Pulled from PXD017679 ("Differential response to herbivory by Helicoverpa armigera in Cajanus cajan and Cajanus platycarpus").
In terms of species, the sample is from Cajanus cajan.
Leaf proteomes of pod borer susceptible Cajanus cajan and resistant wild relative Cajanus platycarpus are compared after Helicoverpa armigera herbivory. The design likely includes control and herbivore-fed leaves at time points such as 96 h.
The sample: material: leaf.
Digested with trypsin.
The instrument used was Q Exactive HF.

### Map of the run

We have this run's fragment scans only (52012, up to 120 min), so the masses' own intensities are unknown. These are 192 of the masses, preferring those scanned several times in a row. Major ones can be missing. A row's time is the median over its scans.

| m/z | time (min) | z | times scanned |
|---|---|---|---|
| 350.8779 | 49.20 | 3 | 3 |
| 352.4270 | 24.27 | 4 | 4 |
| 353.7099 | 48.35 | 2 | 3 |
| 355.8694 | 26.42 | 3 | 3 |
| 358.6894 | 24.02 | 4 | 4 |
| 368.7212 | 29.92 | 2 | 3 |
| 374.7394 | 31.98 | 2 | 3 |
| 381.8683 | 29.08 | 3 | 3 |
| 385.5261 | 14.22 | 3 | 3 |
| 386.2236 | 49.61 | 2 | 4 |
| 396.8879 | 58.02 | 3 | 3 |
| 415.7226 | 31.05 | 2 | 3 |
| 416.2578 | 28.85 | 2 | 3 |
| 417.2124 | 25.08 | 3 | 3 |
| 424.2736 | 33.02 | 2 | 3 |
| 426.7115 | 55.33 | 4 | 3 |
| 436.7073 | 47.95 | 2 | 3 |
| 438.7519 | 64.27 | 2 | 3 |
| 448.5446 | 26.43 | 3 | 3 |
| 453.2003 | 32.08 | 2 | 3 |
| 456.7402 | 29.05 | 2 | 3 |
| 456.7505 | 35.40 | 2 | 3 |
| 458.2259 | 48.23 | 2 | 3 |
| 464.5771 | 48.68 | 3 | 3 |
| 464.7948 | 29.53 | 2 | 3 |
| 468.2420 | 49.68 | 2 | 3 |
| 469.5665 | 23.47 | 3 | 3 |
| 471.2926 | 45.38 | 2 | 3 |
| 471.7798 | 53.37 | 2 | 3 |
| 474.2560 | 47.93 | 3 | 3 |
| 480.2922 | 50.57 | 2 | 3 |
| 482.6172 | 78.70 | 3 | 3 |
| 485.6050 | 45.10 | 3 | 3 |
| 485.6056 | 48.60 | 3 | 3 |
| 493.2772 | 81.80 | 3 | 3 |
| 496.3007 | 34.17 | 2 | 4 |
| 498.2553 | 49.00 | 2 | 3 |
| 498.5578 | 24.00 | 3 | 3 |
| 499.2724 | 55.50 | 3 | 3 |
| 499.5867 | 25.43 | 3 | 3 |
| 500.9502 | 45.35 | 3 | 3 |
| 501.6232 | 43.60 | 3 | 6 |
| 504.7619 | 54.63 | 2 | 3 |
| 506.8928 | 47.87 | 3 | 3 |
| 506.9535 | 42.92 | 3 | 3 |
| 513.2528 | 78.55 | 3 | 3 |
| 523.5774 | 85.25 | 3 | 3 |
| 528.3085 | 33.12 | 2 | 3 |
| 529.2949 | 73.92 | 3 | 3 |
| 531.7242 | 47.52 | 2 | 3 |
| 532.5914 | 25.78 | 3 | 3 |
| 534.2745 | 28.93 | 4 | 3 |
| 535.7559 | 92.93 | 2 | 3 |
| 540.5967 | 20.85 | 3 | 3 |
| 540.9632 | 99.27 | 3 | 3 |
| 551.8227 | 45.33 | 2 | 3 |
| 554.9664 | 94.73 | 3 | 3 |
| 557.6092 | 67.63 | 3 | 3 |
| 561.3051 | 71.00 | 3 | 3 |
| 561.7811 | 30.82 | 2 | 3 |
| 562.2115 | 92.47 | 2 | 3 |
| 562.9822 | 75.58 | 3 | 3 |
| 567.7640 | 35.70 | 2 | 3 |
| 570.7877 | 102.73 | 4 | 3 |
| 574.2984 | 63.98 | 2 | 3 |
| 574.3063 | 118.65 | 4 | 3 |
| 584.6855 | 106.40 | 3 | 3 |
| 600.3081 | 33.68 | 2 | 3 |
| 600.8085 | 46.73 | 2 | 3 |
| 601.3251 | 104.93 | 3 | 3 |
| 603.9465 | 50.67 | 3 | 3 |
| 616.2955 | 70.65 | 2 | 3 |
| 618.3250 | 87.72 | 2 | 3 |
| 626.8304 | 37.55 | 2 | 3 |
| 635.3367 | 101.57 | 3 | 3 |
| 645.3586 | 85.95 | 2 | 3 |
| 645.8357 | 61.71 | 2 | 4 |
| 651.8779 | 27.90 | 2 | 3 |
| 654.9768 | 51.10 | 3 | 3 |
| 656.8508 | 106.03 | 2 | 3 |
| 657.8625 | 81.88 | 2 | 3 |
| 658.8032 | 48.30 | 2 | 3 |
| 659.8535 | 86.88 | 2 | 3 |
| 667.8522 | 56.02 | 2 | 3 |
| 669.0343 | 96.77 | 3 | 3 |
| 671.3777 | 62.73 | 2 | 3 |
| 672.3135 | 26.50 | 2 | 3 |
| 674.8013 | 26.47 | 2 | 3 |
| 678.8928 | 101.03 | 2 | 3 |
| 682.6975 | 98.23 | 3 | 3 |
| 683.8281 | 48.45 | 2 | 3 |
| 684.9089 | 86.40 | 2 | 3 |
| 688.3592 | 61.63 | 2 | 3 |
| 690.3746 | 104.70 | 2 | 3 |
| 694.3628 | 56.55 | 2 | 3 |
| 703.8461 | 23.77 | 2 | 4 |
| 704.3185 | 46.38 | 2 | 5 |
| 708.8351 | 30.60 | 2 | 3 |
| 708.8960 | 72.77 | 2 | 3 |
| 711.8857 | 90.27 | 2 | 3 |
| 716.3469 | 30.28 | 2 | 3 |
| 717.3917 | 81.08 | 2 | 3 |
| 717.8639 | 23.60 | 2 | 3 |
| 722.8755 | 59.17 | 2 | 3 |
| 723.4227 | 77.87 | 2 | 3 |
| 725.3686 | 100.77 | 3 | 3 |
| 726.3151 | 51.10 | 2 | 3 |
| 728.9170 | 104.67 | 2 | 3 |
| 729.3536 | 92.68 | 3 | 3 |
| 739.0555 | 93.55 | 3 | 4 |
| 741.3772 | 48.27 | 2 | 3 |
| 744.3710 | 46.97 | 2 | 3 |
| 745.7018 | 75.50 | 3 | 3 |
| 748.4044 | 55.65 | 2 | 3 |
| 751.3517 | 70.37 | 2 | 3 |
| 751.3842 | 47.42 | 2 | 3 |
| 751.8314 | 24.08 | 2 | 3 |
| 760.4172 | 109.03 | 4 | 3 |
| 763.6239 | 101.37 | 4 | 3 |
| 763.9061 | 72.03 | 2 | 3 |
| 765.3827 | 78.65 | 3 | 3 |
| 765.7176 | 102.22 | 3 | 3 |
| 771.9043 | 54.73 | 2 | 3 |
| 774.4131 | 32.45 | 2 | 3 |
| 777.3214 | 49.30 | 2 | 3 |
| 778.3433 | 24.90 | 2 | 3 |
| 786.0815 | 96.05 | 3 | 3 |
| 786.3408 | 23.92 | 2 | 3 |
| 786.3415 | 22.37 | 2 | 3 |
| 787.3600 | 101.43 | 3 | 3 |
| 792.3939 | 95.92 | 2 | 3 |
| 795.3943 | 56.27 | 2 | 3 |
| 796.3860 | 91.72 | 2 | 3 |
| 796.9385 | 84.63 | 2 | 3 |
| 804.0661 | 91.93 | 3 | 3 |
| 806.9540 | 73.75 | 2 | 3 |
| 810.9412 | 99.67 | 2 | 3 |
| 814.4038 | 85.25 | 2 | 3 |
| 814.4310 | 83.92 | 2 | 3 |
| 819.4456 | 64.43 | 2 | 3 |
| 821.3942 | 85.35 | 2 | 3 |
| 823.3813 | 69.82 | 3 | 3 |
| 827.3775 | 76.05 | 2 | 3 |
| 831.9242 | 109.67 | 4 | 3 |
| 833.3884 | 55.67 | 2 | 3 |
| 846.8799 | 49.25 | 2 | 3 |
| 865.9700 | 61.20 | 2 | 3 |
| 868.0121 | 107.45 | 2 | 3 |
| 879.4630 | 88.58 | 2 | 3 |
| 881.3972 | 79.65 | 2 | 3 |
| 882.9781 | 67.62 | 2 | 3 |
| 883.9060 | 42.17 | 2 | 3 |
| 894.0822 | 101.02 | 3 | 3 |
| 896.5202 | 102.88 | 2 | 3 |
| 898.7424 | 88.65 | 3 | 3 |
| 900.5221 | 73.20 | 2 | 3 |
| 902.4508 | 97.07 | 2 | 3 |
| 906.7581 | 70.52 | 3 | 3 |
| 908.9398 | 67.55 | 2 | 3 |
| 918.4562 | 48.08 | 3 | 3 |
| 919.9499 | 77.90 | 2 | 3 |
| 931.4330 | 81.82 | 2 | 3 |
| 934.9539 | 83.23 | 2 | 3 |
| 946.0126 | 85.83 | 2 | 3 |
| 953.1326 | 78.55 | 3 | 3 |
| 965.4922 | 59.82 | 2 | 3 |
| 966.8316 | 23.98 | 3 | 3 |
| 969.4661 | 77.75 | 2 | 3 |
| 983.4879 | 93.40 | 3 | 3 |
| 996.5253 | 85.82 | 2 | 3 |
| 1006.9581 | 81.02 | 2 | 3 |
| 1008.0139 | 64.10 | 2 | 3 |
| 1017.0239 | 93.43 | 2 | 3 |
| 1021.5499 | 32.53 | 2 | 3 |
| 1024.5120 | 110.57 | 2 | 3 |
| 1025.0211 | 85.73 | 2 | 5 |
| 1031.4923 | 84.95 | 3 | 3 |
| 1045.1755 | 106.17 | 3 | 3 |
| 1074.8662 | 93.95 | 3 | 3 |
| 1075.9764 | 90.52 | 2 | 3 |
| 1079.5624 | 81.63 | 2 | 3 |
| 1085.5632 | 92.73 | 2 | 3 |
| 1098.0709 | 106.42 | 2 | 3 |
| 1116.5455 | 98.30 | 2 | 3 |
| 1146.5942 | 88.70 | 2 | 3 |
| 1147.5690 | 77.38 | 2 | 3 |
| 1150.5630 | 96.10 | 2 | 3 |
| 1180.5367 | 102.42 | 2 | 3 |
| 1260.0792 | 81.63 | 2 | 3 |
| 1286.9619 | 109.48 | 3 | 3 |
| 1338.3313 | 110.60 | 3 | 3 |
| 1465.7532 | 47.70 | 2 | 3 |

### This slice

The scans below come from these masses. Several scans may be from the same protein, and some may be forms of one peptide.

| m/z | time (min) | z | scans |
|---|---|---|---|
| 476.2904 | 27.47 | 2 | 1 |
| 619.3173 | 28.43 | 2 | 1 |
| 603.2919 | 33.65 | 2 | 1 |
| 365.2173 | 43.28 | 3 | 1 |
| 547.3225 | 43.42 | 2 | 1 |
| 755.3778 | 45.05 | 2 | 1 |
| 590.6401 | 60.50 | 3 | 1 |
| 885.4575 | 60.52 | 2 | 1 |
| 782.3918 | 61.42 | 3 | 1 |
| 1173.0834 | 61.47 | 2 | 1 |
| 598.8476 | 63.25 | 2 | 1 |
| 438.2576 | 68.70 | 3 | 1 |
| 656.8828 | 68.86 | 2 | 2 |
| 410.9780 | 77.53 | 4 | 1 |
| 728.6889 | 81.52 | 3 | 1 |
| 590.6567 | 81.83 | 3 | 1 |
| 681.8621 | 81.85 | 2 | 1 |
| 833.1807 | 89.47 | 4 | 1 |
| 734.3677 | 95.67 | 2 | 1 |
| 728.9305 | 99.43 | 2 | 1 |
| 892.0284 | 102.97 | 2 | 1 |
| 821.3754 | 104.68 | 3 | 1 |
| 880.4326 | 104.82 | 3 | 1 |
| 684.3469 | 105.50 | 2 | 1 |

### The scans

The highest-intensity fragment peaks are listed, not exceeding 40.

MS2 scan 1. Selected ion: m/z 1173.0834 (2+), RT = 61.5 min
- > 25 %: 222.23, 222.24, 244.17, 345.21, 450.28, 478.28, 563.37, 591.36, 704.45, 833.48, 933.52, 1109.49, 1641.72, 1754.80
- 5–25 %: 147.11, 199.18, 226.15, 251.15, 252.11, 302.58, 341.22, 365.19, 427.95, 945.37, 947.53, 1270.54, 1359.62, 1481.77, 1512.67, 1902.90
Peptide call: ILNHLIENKNEYC[+57.0215]MEVTPK
Confidence: confident, 99%
Protein: UTP--glucose-1-phosphate uridylyltransferase (KK1_029960, A0A151S0L7)
Peak labels:
147.11	y1
199.18	a2
226.15	y2-H2O
244.17	y2
251.15	internal HL
252.11	internal NH
341.22	b3
345.21	y3
365.19	internal LNH
450.28	a4
478.28	b4
563.37	a5
591.36	b5
704.45	b6
833.48	b7
947.53	b8
1270.54	y10
1481.77	b12
1512.67	y12
1641.72	y13
1754.80	y14

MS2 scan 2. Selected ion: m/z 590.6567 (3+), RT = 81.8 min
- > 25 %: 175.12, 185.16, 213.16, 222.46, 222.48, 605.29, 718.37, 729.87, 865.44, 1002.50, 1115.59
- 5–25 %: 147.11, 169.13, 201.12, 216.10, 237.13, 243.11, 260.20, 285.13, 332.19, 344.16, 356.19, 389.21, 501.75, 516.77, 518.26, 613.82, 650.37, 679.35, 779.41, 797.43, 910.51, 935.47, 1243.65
Peptide call: VLVTNQLHFLSEVDR
Confidence: confident, 99%
Protein: ABC-type xenobiotic transporter (KK1_031527, A0A151RW98)
Peak labels:
175.12	y1
185.16	a2
201.12	internal VT
213.16	b2
216.10	internal TN
243.11	internal NQ
285.13	internal HF
344.16	internal TNQ
356.19	internal NQL
389.21	y3
501.75	y8²⁺
518.26	y4
605.29	y5
679.35	y11²⁺
718.37	y6
729.87	y12²⁺
779.41	y13²⁺
865.44	y7
1002.50	y8
1115.59	y9
1243.65	y10

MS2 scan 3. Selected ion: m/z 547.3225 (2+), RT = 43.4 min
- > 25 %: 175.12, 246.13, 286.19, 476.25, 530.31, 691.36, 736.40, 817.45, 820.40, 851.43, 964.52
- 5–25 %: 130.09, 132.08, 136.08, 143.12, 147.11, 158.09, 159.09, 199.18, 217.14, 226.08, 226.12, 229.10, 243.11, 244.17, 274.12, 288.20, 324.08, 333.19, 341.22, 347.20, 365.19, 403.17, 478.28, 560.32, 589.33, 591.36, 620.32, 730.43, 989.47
Compared with scan 1, this peptide measures about 1251.52 Da lighter. Shared peaks include that scan's b3, b4, b5 and y1.
Peptide call: ILNHLIENK
Confidence: probable, 90%
Protein: UTP--glucose-1-phosphate uridylyltransferase (KK1_029960, A0A151S0L7)
Peak labels:
130.09	y1-NH3
147.11	y1
199.18	a2
341.22	b3
478.28	b4
591.36	b5
736.40	y6-NH3

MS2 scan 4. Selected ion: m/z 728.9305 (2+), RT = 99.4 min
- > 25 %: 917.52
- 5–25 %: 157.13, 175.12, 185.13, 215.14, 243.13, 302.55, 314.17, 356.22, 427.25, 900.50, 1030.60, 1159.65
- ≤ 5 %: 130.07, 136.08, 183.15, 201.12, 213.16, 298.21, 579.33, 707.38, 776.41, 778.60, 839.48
Peptide call: LAIELPLQGAYIR
Confidence: confident, 99%
Protein: Auxin transport protein BIG (KK1_020702, A0A151UB32)
Peak labels:
136.08	immonium Y
157.13	a2
175.12	y1
185.13	b2
215.14	internal IE-CO
243.13	internal IE
298.21	b3
314.17	internal AIE
356.22	internal IEL
427.25	b4
579.33	y5
707.38	y6
900.50	y8-NH3
917.52	y8
1030.60	y9
1159.65	y10

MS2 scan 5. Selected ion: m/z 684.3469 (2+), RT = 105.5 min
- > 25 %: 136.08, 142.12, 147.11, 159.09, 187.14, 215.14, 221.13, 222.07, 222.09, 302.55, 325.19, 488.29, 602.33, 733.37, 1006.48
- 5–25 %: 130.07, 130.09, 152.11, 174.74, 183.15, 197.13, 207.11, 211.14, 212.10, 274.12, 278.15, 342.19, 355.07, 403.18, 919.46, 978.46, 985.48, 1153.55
Peptide call: LTFSWMNPLMK
Confidence: confident, 99%
Protein: ABC-type xenobiotic transporter (KK1_031527, A0A151RW98)
Peak labels:
130.09	y1-NH3
147.11	y1
159.09	immonium W
183.15	internal PL-CO
187.14	a2
197.13	b2-H2O
211.14	internal PL
212.10	internal NP
215.14	b2
274.12	internal SW
278.15	y2
325.19	internal NPL
342.19	internal PLM
488.29	y4
602.33	y5
733.37	y6
919.46	y7
1006.48	y8
1153.55	y9

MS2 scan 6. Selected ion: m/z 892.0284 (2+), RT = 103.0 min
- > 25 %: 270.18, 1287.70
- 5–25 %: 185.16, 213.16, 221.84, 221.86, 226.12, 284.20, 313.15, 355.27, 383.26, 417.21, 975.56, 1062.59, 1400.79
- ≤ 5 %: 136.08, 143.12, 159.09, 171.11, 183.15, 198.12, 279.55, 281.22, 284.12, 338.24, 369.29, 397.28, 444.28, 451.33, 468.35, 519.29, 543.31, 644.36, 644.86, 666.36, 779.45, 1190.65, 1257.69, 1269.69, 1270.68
Peptide call: VLGIIPQSPVLFSGTVR
Confidence: confident, 99%
Protein: ABC-type xenobiotic transporter (KK1_031527, A0A151RW98)
Peak labels:
143.12	internal LG-CO
171.11	internal LG
185.16	a2
198.12	internal PQ-CO
213.16	b2
226.12	internal PQ
270.18	b3
284.20	internal LGI
313.15	internal PQS
355.27	a4
383.26	b4
397.28	internal LGII
519.29	y5
644.36	y12²⁺
644.86	y12²⁺ iso1
666.36	y6
779.45	y7
975.56	y9
1062.59	y10
1190.65	y11
1269.69	y12-H2O
1270.68	y12-NH3
1287.70	y12
1400.79	y13

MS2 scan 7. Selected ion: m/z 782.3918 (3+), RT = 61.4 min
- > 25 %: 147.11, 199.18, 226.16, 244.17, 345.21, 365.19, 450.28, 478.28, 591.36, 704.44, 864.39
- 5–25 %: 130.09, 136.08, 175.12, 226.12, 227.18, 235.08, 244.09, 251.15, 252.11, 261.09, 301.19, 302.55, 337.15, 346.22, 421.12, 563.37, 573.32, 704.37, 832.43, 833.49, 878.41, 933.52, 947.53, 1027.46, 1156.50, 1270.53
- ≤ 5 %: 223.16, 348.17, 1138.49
Same neutral mass as scan 1, in a different charge state and at about the same time. Recurring here: that scan's b5, b6, b7, b8, y1, y2, y3 and y10.
Peptide call: ILNHLIENKNEYC[+57.0215]MEVTPK
Confidence: confident, 99%
Protein: UTP--glucose-1-phosphate uridylyltransferase (KK1_029960, A0A151S0L7)
Peak labels:
130.09	y1-NH3
136.08	immonium Y
147.11	y1
199.18	a2
223.16	internal HL-CO
226.16	y2-H2O
227.18	b2
244.09	internal EN
244.17	y2
251.15	internal HL
252.11	internal NH
261.09	internal ME
345.21	y3
365.19	internal LNH
421.12	internal C[+57.0215]ME
450.28	a4
478.28	b4
563.37	a5
573.32	y5
591.36	b5
704.37	y6
704.44	b6
833.49	b7
864.39	y7
878.41	b14-NH3²⁺
947.53	b8
1027.46	y8
1138.49	y9-H2O
1156.50	y9
1270.53	y10

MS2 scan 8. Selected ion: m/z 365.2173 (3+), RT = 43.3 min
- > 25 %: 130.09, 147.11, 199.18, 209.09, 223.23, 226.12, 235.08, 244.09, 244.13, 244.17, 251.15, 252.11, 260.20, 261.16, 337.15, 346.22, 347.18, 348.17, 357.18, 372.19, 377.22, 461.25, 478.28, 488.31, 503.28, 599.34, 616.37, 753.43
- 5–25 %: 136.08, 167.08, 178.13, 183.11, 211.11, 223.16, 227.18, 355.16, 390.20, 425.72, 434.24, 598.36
Compared with scan 1, the neutral mass is about 1251.52 Da lighter. The peaks in common include that scan's b4 and y1. Moved by the same mass: scan 1's y12 to 261.16 (y2 here), y13 to 390.20 (y3 here), y14 to 503.28 (y4 here).
Peptide call: ILNHLIENK
Confidence: confident, 99%
Protein: UTP--glucose-1-phosphate uridylyltransferase (KK1_029960, A0A151S0L7)
Peak labels:
130.09	y1-NH3
147.11	y1
199.18	a2
223.16	internal HL-CO
227.18	b2
244.09	internal EN
244.13	y2-NH3
251.15	internal HL
252.11	internal NH
261.16	y2
357.18	internal IEN
372.19	y3-H2O
377.22	y6²⁺
390.20	y3
425.72	y7-NH3²⁺
434.24	y7²⁺
461.25	b4-NH3
478.28	b4
503.28	y4
598.36	y5-H2O
599.34	y5-NH3
616.37	y5
753.43	y6

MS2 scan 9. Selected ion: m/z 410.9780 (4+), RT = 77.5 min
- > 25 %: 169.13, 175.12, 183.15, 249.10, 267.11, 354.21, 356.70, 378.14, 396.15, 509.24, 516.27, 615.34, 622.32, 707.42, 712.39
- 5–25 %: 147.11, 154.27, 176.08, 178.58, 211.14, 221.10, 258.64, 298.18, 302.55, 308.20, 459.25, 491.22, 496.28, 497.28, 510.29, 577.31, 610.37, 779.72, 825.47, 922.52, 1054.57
Peptide call: none found

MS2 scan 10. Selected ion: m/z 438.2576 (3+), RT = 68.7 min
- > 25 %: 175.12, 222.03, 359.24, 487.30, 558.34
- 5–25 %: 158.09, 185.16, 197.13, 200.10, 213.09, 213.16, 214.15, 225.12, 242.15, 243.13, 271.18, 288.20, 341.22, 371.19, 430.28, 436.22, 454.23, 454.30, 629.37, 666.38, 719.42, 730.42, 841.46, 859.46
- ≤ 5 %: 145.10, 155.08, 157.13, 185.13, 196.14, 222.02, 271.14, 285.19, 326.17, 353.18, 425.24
Peptide call: VLQLETAAGAAIR
Confidence: confident, 99%
Protein: UTP--glucose-1-phosphate uridylyltransferase (KK1_029960, A0A151S0L7)
Peak labels:
157.13	internal AI-CO
158.09	y1-NH3
175.12	y1
185.13	internal AI
185.16	a2
200.10	internal AAG
213.16	b2
214.15	internal LQ-CO
225.12	internal LE-H2O
242.15	internal LQ
243.13	internal LE
271.14	internal AAGA
271.18	y2-NH3
288.20	y2
341.22	b3
353.18	internal QLE-H2O
359.24	y3
371.19	internal QLE
430.28	y4
454.30	b4
487.30	y5
558.34	y6
629.37	y7
666.38	b6-H2O
730.42	y8
841.46	y9-H2O
859.46	y9

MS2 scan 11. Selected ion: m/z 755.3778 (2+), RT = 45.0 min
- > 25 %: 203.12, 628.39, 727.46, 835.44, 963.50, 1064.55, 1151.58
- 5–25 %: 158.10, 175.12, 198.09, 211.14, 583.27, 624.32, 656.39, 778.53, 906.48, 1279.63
Peptide call: MVQSTGAANAQYLR
Confidence: confident, 99%
Protein: ABC-type xenobiotic transporter (KK1_031527, A0A151RW98)
Peak labels:
175.12	y1
203.12	a2
835.44	y7
906.48	y8
963.50	y9
1064.55	y10
1151.58	y11
1279.63	y12

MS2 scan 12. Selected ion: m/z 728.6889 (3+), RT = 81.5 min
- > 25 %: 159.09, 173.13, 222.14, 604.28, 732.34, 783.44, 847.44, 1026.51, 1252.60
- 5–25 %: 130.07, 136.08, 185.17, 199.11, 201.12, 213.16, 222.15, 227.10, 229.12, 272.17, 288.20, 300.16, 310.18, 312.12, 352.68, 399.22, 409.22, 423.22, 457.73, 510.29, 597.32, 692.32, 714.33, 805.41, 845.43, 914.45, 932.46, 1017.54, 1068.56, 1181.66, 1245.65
Peptide call: SLEHHQISPEGWWSSLYK
Confidence: confident, 99%
Protein: ABC-type xenobiotic transporter (KK1_031527, A0A151RW98)
Peak labels:
136.08	immonium Y
159.09	immonium W
173.13	a2
199.11	internal PE-CO
201.12	b2
227.10	internal PE
310.18	y2
423.22	b7²⁺
457.73	b8-H2O²⁺
510.29	y4
597.32	y5
604.28	b5
692.32	b12-H2O²⁺
714.33	b6-H2O
732.34	b6
845.43	b7
914.45	b8-H2O
932.46	b8
1026.51	y8
1252.60	y10

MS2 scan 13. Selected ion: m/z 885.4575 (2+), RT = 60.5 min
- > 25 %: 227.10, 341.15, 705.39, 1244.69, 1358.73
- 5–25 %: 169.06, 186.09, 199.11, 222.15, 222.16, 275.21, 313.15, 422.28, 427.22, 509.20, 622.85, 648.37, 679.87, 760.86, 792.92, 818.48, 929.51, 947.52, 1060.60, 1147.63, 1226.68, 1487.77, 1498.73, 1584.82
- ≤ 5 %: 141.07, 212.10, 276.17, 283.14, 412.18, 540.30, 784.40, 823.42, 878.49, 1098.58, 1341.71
Peptide call: ANPENPSIELGPEFKK
Confidence: confident, 99%
Protein: UTP--glucose-1-phosphate uridylyltransferase (KK1_029960, A0A151S0L7)
Peak labels:
169.06	b2-NH3
186.09	b2
199.11	internal PE-CO
212.10	internal NP
227.10	internal PE
275.21	y2
276.17	internal FK
283.14	b3
341.15	internal NPE
412.18	b4
422.28	y3
427.22	internal PSIE
509.20	b5-NH3
540.30	internal PSIEL
622.85	y11²⁺
648.37	y5
679.87	y12²⁺
705.39	y6
784.40	y14-NH3²⁺
792.92	y14²⁺
818.48	y7
929.51	y8-H2O
947.52	y8
1060.60	y9
1147.63	y10
1226.68	y11-H2O
1244.69	y11
1341.71	y12-NH3
1358.73	y12
1487.77	y13
1584.82	y14

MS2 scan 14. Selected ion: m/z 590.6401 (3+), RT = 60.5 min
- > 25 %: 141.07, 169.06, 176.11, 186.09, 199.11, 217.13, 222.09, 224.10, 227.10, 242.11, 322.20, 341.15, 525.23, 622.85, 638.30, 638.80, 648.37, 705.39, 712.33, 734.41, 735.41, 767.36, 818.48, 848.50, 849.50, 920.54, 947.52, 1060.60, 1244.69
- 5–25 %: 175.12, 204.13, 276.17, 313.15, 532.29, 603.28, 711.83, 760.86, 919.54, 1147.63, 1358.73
The same neutral mass as scan 13, in a different charge state and at about the same time. Shared peaks include that scan's y6, y7, y8, y9, y10, y11, y11²⁺ and y12.
Peptide call: ANPENPSIELGPEFKK
Confidence: confident, 99%
Protein: UTP--glucose-1-phosphate uridylyltransferase (KK1_029960, A0A151S0L7)
Peak labels:
169.06	b2-NH3
186.09	b2
341.15	internal NPE
525.23	internal PENPS
622.85	y11²⁺
648.37	y5
705.39	y6
818.48	y7
947.52	y8
1060.60	y9
1147.63	y10
1244.69	y11
1358.73	y12

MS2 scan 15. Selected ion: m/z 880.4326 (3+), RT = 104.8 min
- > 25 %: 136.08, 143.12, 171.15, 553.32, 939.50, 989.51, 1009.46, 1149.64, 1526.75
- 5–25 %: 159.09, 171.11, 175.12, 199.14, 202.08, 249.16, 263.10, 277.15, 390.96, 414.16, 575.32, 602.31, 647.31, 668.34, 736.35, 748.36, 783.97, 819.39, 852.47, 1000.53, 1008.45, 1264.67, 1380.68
Peptide call: AVYSNSDVYIFDDPLSALDAHVAR picked at isotope +1
Confidence: probable, 90%
Protein: ABC-type xenobiotic transporter (KK1_031527, A0A151RW98)
Peak labels:
136.08	immonium Y
143.12	a2
171.11	b2
175.12	y1
202.08	internal SN
249.16	internal YI-CO
263.10	internal FD
277.15	internal YI
553.32	y5
575.32	y11²⁺
668.34	y6
852.47	y8
939.50	y9
1149.64	y11
1264.67	y12
1526.75	y14

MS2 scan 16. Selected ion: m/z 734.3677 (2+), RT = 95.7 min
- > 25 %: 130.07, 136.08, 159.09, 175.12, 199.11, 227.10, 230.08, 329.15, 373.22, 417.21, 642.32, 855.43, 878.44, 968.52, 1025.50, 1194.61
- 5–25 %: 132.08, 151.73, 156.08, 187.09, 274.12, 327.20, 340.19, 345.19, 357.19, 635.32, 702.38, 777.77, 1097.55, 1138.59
Peptide call: DNVLFGSVFDPTR picked at isotope +1
Confidence: confident, 99%
Protein: ABC-type xenobiotic transporter (KK1_031527, A0A151RW98)
Peak labels:
175.12	y1
230.08	b2
327.20	internal NVL
329.15	b3
373.22	y3
635.32	y5
878.44	y8
1025.50	y9
1138.59	y10

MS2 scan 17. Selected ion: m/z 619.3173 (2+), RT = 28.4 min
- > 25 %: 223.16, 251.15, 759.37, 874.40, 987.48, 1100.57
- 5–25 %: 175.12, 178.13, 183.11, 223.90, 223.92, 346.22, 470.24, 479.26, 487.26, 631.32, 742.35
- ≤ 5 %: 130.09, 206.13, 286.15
Peptide call: HLLDQGSPSQR
Confidence: confident, 99%
Protein: Auxin transport protein BIG (KK1_020702, A0A151UB32)
Peak labels:
175.12	y1
223.16	a2
251.15	b2
286.15	y2-NH3
346.22	b3-H2O
470.24	y4-NH3
479.26	b4
487.26	y4
631.32	y6
742.35	y7-NH3
759.37	y7
874.40	y8
987.48	y9
1100.57	y10

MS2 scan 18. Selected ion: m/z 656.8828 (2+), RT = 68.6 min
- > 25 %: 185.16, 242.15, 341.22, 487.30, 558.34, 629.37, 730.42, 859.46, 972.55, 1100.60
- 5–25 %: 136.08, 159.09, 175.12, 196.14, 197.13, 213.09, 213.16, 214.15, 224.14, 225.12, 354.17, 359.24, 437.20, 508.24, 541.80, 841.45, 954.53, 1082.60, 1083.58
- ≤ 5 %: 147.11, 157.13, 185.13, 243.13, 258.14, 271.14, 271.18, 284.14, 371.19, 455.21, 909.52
The same neutral mass as scan 10, at another charge and at about the same time. Recurring here: that scan's b3, y1, y3, y5, y6, y7, y8 and y9.
Peptide call: VLQLETAAGAAIR
Confidence: confident, 99%
Protein: UTP--glucose-1-phosphate uridylyltransferase (KK1_029960, A0A151S0L7)
Peak labels:
157.13	internal AI-CO
175.12	y1
185.13	internal AI
185.16	a2
213.16	b2
214.15	internal LQ-CO
225.12	internal LE-H2O
242.15	internal LQ
243.13	internal LE
271.14	internal AAGA
271.18	y2-NH3
341.22	b3
359.24	y3
371.19	internal QLE
487.30	y5
541.80	y11-H2O²⁺
558.34	y6
629.37	y7
730.42	y8
841.45	y9-H2O
859.46	y9
972.55	y10
1082.60	y11-H2O
1083.58	y11-NH3
1100.60	y11

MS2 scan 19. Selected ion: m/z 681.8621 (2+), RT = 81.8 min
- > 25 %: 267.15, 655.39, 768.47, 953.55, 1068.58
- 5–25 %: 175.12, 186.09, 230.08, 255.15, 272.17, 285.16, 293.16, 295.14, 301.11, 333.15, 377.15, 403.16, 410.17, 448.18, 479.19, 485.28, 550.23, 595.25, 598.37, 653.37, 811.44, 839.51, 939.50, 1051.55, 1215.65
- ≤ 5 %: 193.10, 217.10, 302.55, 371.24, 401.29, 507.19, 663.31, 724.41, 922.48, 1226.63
Peptide call: FFDNAIGINVPR
Confidence: confident, 99%
Protein: UTP--glucose-1-phosphate uridylyltransferase (KK1_029960, A0A151S0L7)
Peak labels:
175.12	y1
186.09	internal NA
230.08	internal DN
255.15	y2-NH3
267.15	a2
272.17	y2
285.16	internal GIN
295.14	b2
301.11	internal DNA
371.24	y3
377.15	internal FDN
410.17	b3
448.18	internal FDNA
485.28	y4
507.19	b4-NH3
595.25	b5
598.37	y5
655.39	y6
768.47	y7
839.51	y8
953.55	y9
1051.55	y10-NH3
1068.58	y10
1215.65	y11

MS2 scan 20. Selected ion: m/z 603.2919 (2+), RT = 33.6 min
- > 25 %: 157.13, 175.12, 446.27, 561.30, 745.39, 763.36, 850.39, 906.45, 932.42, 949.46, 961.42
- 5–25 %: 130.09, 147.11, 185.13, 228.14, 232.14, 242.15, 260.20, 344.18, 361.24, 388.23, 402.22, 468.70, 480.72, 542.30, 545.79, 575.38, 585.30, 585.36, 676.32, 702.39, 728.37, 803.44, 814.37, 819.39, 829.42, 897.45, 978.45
Peptide call: GGLQSSDDGTLR
Confidence: confident, 99%
Protein: Auxin transport protein BIG (KK1_020702, A0A151UB32)
Peak labels:
175.12	y1
228.14	b3
242.15	internal LQ
446.27	y4
480.72	y9-H2O²⁺
561.30	y5
676.32	y6
763.36	y7
850.39	y8
961.42	y9-NH3
978.45	y9

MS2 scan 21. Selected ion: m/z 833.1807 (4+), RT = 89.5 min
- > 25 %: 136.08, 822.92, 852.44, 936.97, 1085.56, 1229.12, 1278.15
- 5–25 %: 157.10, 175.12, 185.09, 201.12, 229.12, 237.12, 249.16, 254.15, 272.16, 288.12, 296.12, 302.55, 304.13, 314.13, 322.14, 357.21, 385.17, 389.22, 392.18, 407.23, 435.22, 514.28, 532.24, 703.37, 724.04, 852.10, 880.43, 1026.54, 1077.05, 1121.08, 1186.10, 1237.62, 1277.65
Peptide call: IGTYIDLPSEAPSIIDHNRPPPGWPSSGSIR
Confidence: probable, 90%
Protein: ABC-type xenobiotic transporter (KK1_031527, A0A151RW98)
Peak labels:
136.08	immonium Y
157.10	internal PS-CO
175.12	y1
185.09	internal PS
201.12	internal SI
229.12	internal ID
254.15	b3-H2O
272.16	b3
288.12	internal SEA
296.12	internal PSE-H2O
304.13	internal GTY-H2O
314.13	internal PSE
322.14	internal GTY
385.17	internal PSEA
392.18	internal YID
407.23	a4
435.22	b4
703.37	y7
724.04	y20³⁺
822.92	y15²⁺
852.10	y24³⁺
852.44	y24³⁺ iso1
880.43	y16²⁺
936.97	y17²⁺
1077.05	y20-NH3²⁺
1085.56	y20²⁺
1121.08	y21²⁺
1229.12	y23²⁺
1237.62	y12
1277.65	y24²⁺
1278.15	y24²⁺ iso1

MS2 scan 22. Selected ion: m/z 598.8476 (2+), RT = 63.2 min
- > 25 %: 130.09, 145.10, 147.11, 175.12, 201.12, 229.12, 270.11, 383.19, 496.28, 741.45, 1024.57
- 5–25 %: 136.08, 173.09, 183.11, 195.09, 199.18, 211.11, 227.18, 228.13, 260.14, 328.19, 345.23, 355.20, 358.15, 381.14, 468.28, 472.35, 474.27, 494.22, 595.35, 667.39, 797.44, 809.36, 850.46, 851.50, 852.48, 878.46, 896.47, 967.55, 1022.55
Peptide call: VEVQPGDIIVK
Confidence: confident, 99%
Protein: protein-serine/threonine phosphatase (KK1_013244, A0A151TIR9)
Peak labels:
130.09	y1-NH3
147.11	y1
199.18	internal II-CO
201.12	a2
211.11	b2-H2O
227.18	internal II
228.13	internal VQ
229.12	b2
270.11	internal PGD
328.19	b3
383.19	internal PGDI
472.35	y4
496.28	internal PGDII
595.35	internal PGDIIV
741.45	y7
851.50	y8-H2O
852.48	y8-NH3

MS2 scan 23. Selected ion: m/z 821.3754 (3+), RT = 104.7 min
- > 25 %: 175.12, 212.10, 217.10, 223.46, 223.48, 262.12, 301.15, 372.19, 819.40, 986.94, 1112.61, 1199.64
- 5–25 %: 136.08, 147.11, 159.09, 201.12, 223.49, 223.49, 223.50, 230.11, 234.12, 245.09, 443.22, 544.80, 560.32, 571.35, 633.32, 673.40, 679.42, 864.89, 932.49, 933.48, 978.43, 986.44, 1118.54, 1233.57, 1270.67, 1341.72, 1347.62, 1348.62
Peptide call: FNLDPFNEHNDADLWESLER picked at isotope +1
Confidence: probable, 90%
Protein: ABC-type xenobiotic transporter (KK1_031527, A0A151RW98)
Peak labels:
159.09	immonium W
175.12	y1
234.12	a2
245.09	b2-NH3
262.12	b2
633.32	y5
819.40	y6
932.49	y7
933.48	y7 iso1
986.44	y16²⁺
986.94	y16²⁺ iso1
1118.54	y9
1233.57	y10
1347.62	y11
1348.62	y11 iso1

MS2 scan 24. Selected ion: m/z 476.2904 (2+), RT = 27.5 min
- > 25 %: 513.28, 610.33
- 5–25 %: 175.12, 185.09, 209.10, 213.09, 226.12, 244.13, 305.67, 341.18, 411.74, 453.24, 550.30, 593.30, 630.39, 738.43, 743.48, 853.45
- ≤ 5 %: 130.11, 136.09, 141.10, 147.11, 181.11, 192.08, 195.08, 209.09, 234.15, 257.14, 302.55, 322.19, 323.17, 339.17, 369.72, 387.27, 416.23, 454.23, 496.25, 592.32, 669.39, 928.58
Peptide call: AHLKDVIR
Confidence: possible, 50%
Protein: ABC-type xenobiotic transporter (KK1_031527, A0A151RW98), if the peptide is right
Peak labels:
175.12	y1
181.11	a2
209.10	b2
322.19	b3
387.27	y3
630.39	y5
743.48	y6

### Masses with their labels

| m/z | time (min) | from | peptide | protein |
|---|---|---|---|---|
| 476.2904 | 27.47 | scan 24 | AHLKDVIR (uncertain) | ABC-type xenobiotic transporter (A0A151RW98), if the peptide is right |
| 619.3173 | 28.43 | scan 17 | HLLDQGSPSQR | Auxin transport protein BIG (A0A151UB32) |
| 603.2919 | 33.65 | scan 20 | GGLQSSDDGTLR | Auxin transport protein BIG (A0A151UB32) |
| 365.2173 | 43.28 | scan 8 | ILNHLIENK | UTP--glucose-1-phosphate uridylyltransferase (A0A151S0L7) |
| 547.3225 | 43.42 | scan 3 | ILNHLIENK | UTP--glucose-1-phosphate uridylyltransferase (A0A151S0L7) |
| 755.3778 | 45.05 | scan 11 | MVQSTGAANAQYLR | ABC-type xenobiotic transporter (A0A151RW98) |
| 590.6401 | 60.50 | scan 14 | ANPENPSIELGPEFKK | UTP--glucose-1-phosphate uridylyltransferase (A0A151S0L7) |
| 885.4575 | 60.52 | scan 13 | ANPENPSIELGPEFKK | UTP--glucose-1-phosphate uridylyltransferase (A0A151S0L7) |
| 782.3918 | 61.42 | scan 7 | ILNHLIENKNEYC[+57.0215]MEVTPK | UTP--glucose-1-phosphate uridylyltransferase (A0A151S0L7) |
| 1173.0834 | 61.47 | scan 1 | ILNHLIENKNEYC[+57.0215]MEVTPK | UTP--glucose-1-phosphate uridylyltransferase (A0A151S0L7) |
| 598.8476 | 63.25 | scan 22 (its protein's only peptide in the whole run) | VEVQPGDIIVK | protein-serine/threonine phosphatase (A0A151TIR9) (rests on one peptide) |
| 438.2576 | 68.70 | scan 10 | VLQLETAAGAAIR | UTP--glucose-1-phosphate uridylyltransferase (A0A151S0L7) |
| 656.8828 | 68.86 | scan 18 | VLQLETAAGAAIR | UTP--glucose-1-phosphate uridylyltransferase (A0A151S0L7) |
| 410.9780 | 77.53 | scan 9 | not assigned | - |
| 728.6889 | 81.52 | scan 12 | SLEHHQISPEGWWSSLYK | ABC-type xenobiotic transporter (A0A151RW98) |
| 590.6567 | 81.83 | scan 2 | VLVTNQLHFLSEVDR | ABC-type xenobiotic transporter (A0A151RW98) |
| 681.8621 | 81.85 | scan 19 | FFDNAIGINVPR | UTP--glucose-1-phosphate uridylyltransferase (A0A151S0L7) |
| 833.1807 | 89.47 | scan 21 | IGTYIDLPSEAPSIIDHNRPPPGWPSSGSIR | ABC-type xenobiotic transporter (A0A151RW98) |
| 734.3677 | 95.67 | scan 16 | DNVLFGSVFDPTR picked at isotope +1 | ABC-type xenobiotic transporter (A0A151RW98) |
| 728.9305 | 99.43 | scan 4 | LAIELPLQGAYIR | Auxin transport protein BIG (A0A151UB32) |
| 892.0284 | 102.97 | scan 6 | VLGIIPQSPVLFSGTVR | ABC-type xenobiotic transporter (A0A151RW98) |
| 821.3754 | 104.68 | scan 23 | FNLDPFNEHNDADLWESLER picked at isotope +1 | ABC-type xenobiotic transporter (A0A151RW98) |
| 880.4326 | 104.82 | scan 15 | AVYSNSDVYIFDDPLSALDAHVAR picked at isotope +1 | ABC-type xenobiotic transporter (A0A151RW98) |
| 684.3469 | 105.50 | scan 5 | LTFSWMNPLMK | ABC-type xenobiotic transporter (A0A151RW98) |

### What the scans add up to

- Scans 1, 3, 7, 8, 10, 13, 14, 18 and 19: 5 peptides of UTP--glucose-1-phosphate uridylyltransferase (KK1_029960, A0A151S0L7). These scans cover residues 232-250, 327-351 and 385-400 of its 475 residues.
- Scans 2, 5, 6, 11, 12, 15, 16, 21 and 23: 9 peptides of ABC-type xenobiotic transporter (KK1_031527, A0A151RW98). These scans cover residues 238-248, 697-709, 754-777, 794-808, 1208-1238, 1313-1349, 1469-1482 and 1567-1584 of its 1618 residues. Scan 24 may belong here too.
- Scans 4, 17 and 20: 3 peptides of Auxin transport protein BIG (KK1_020702, A0A151UB32). These scans cover residues 44-55, 1703-1715 and 4155-4165 of its 4394 residues.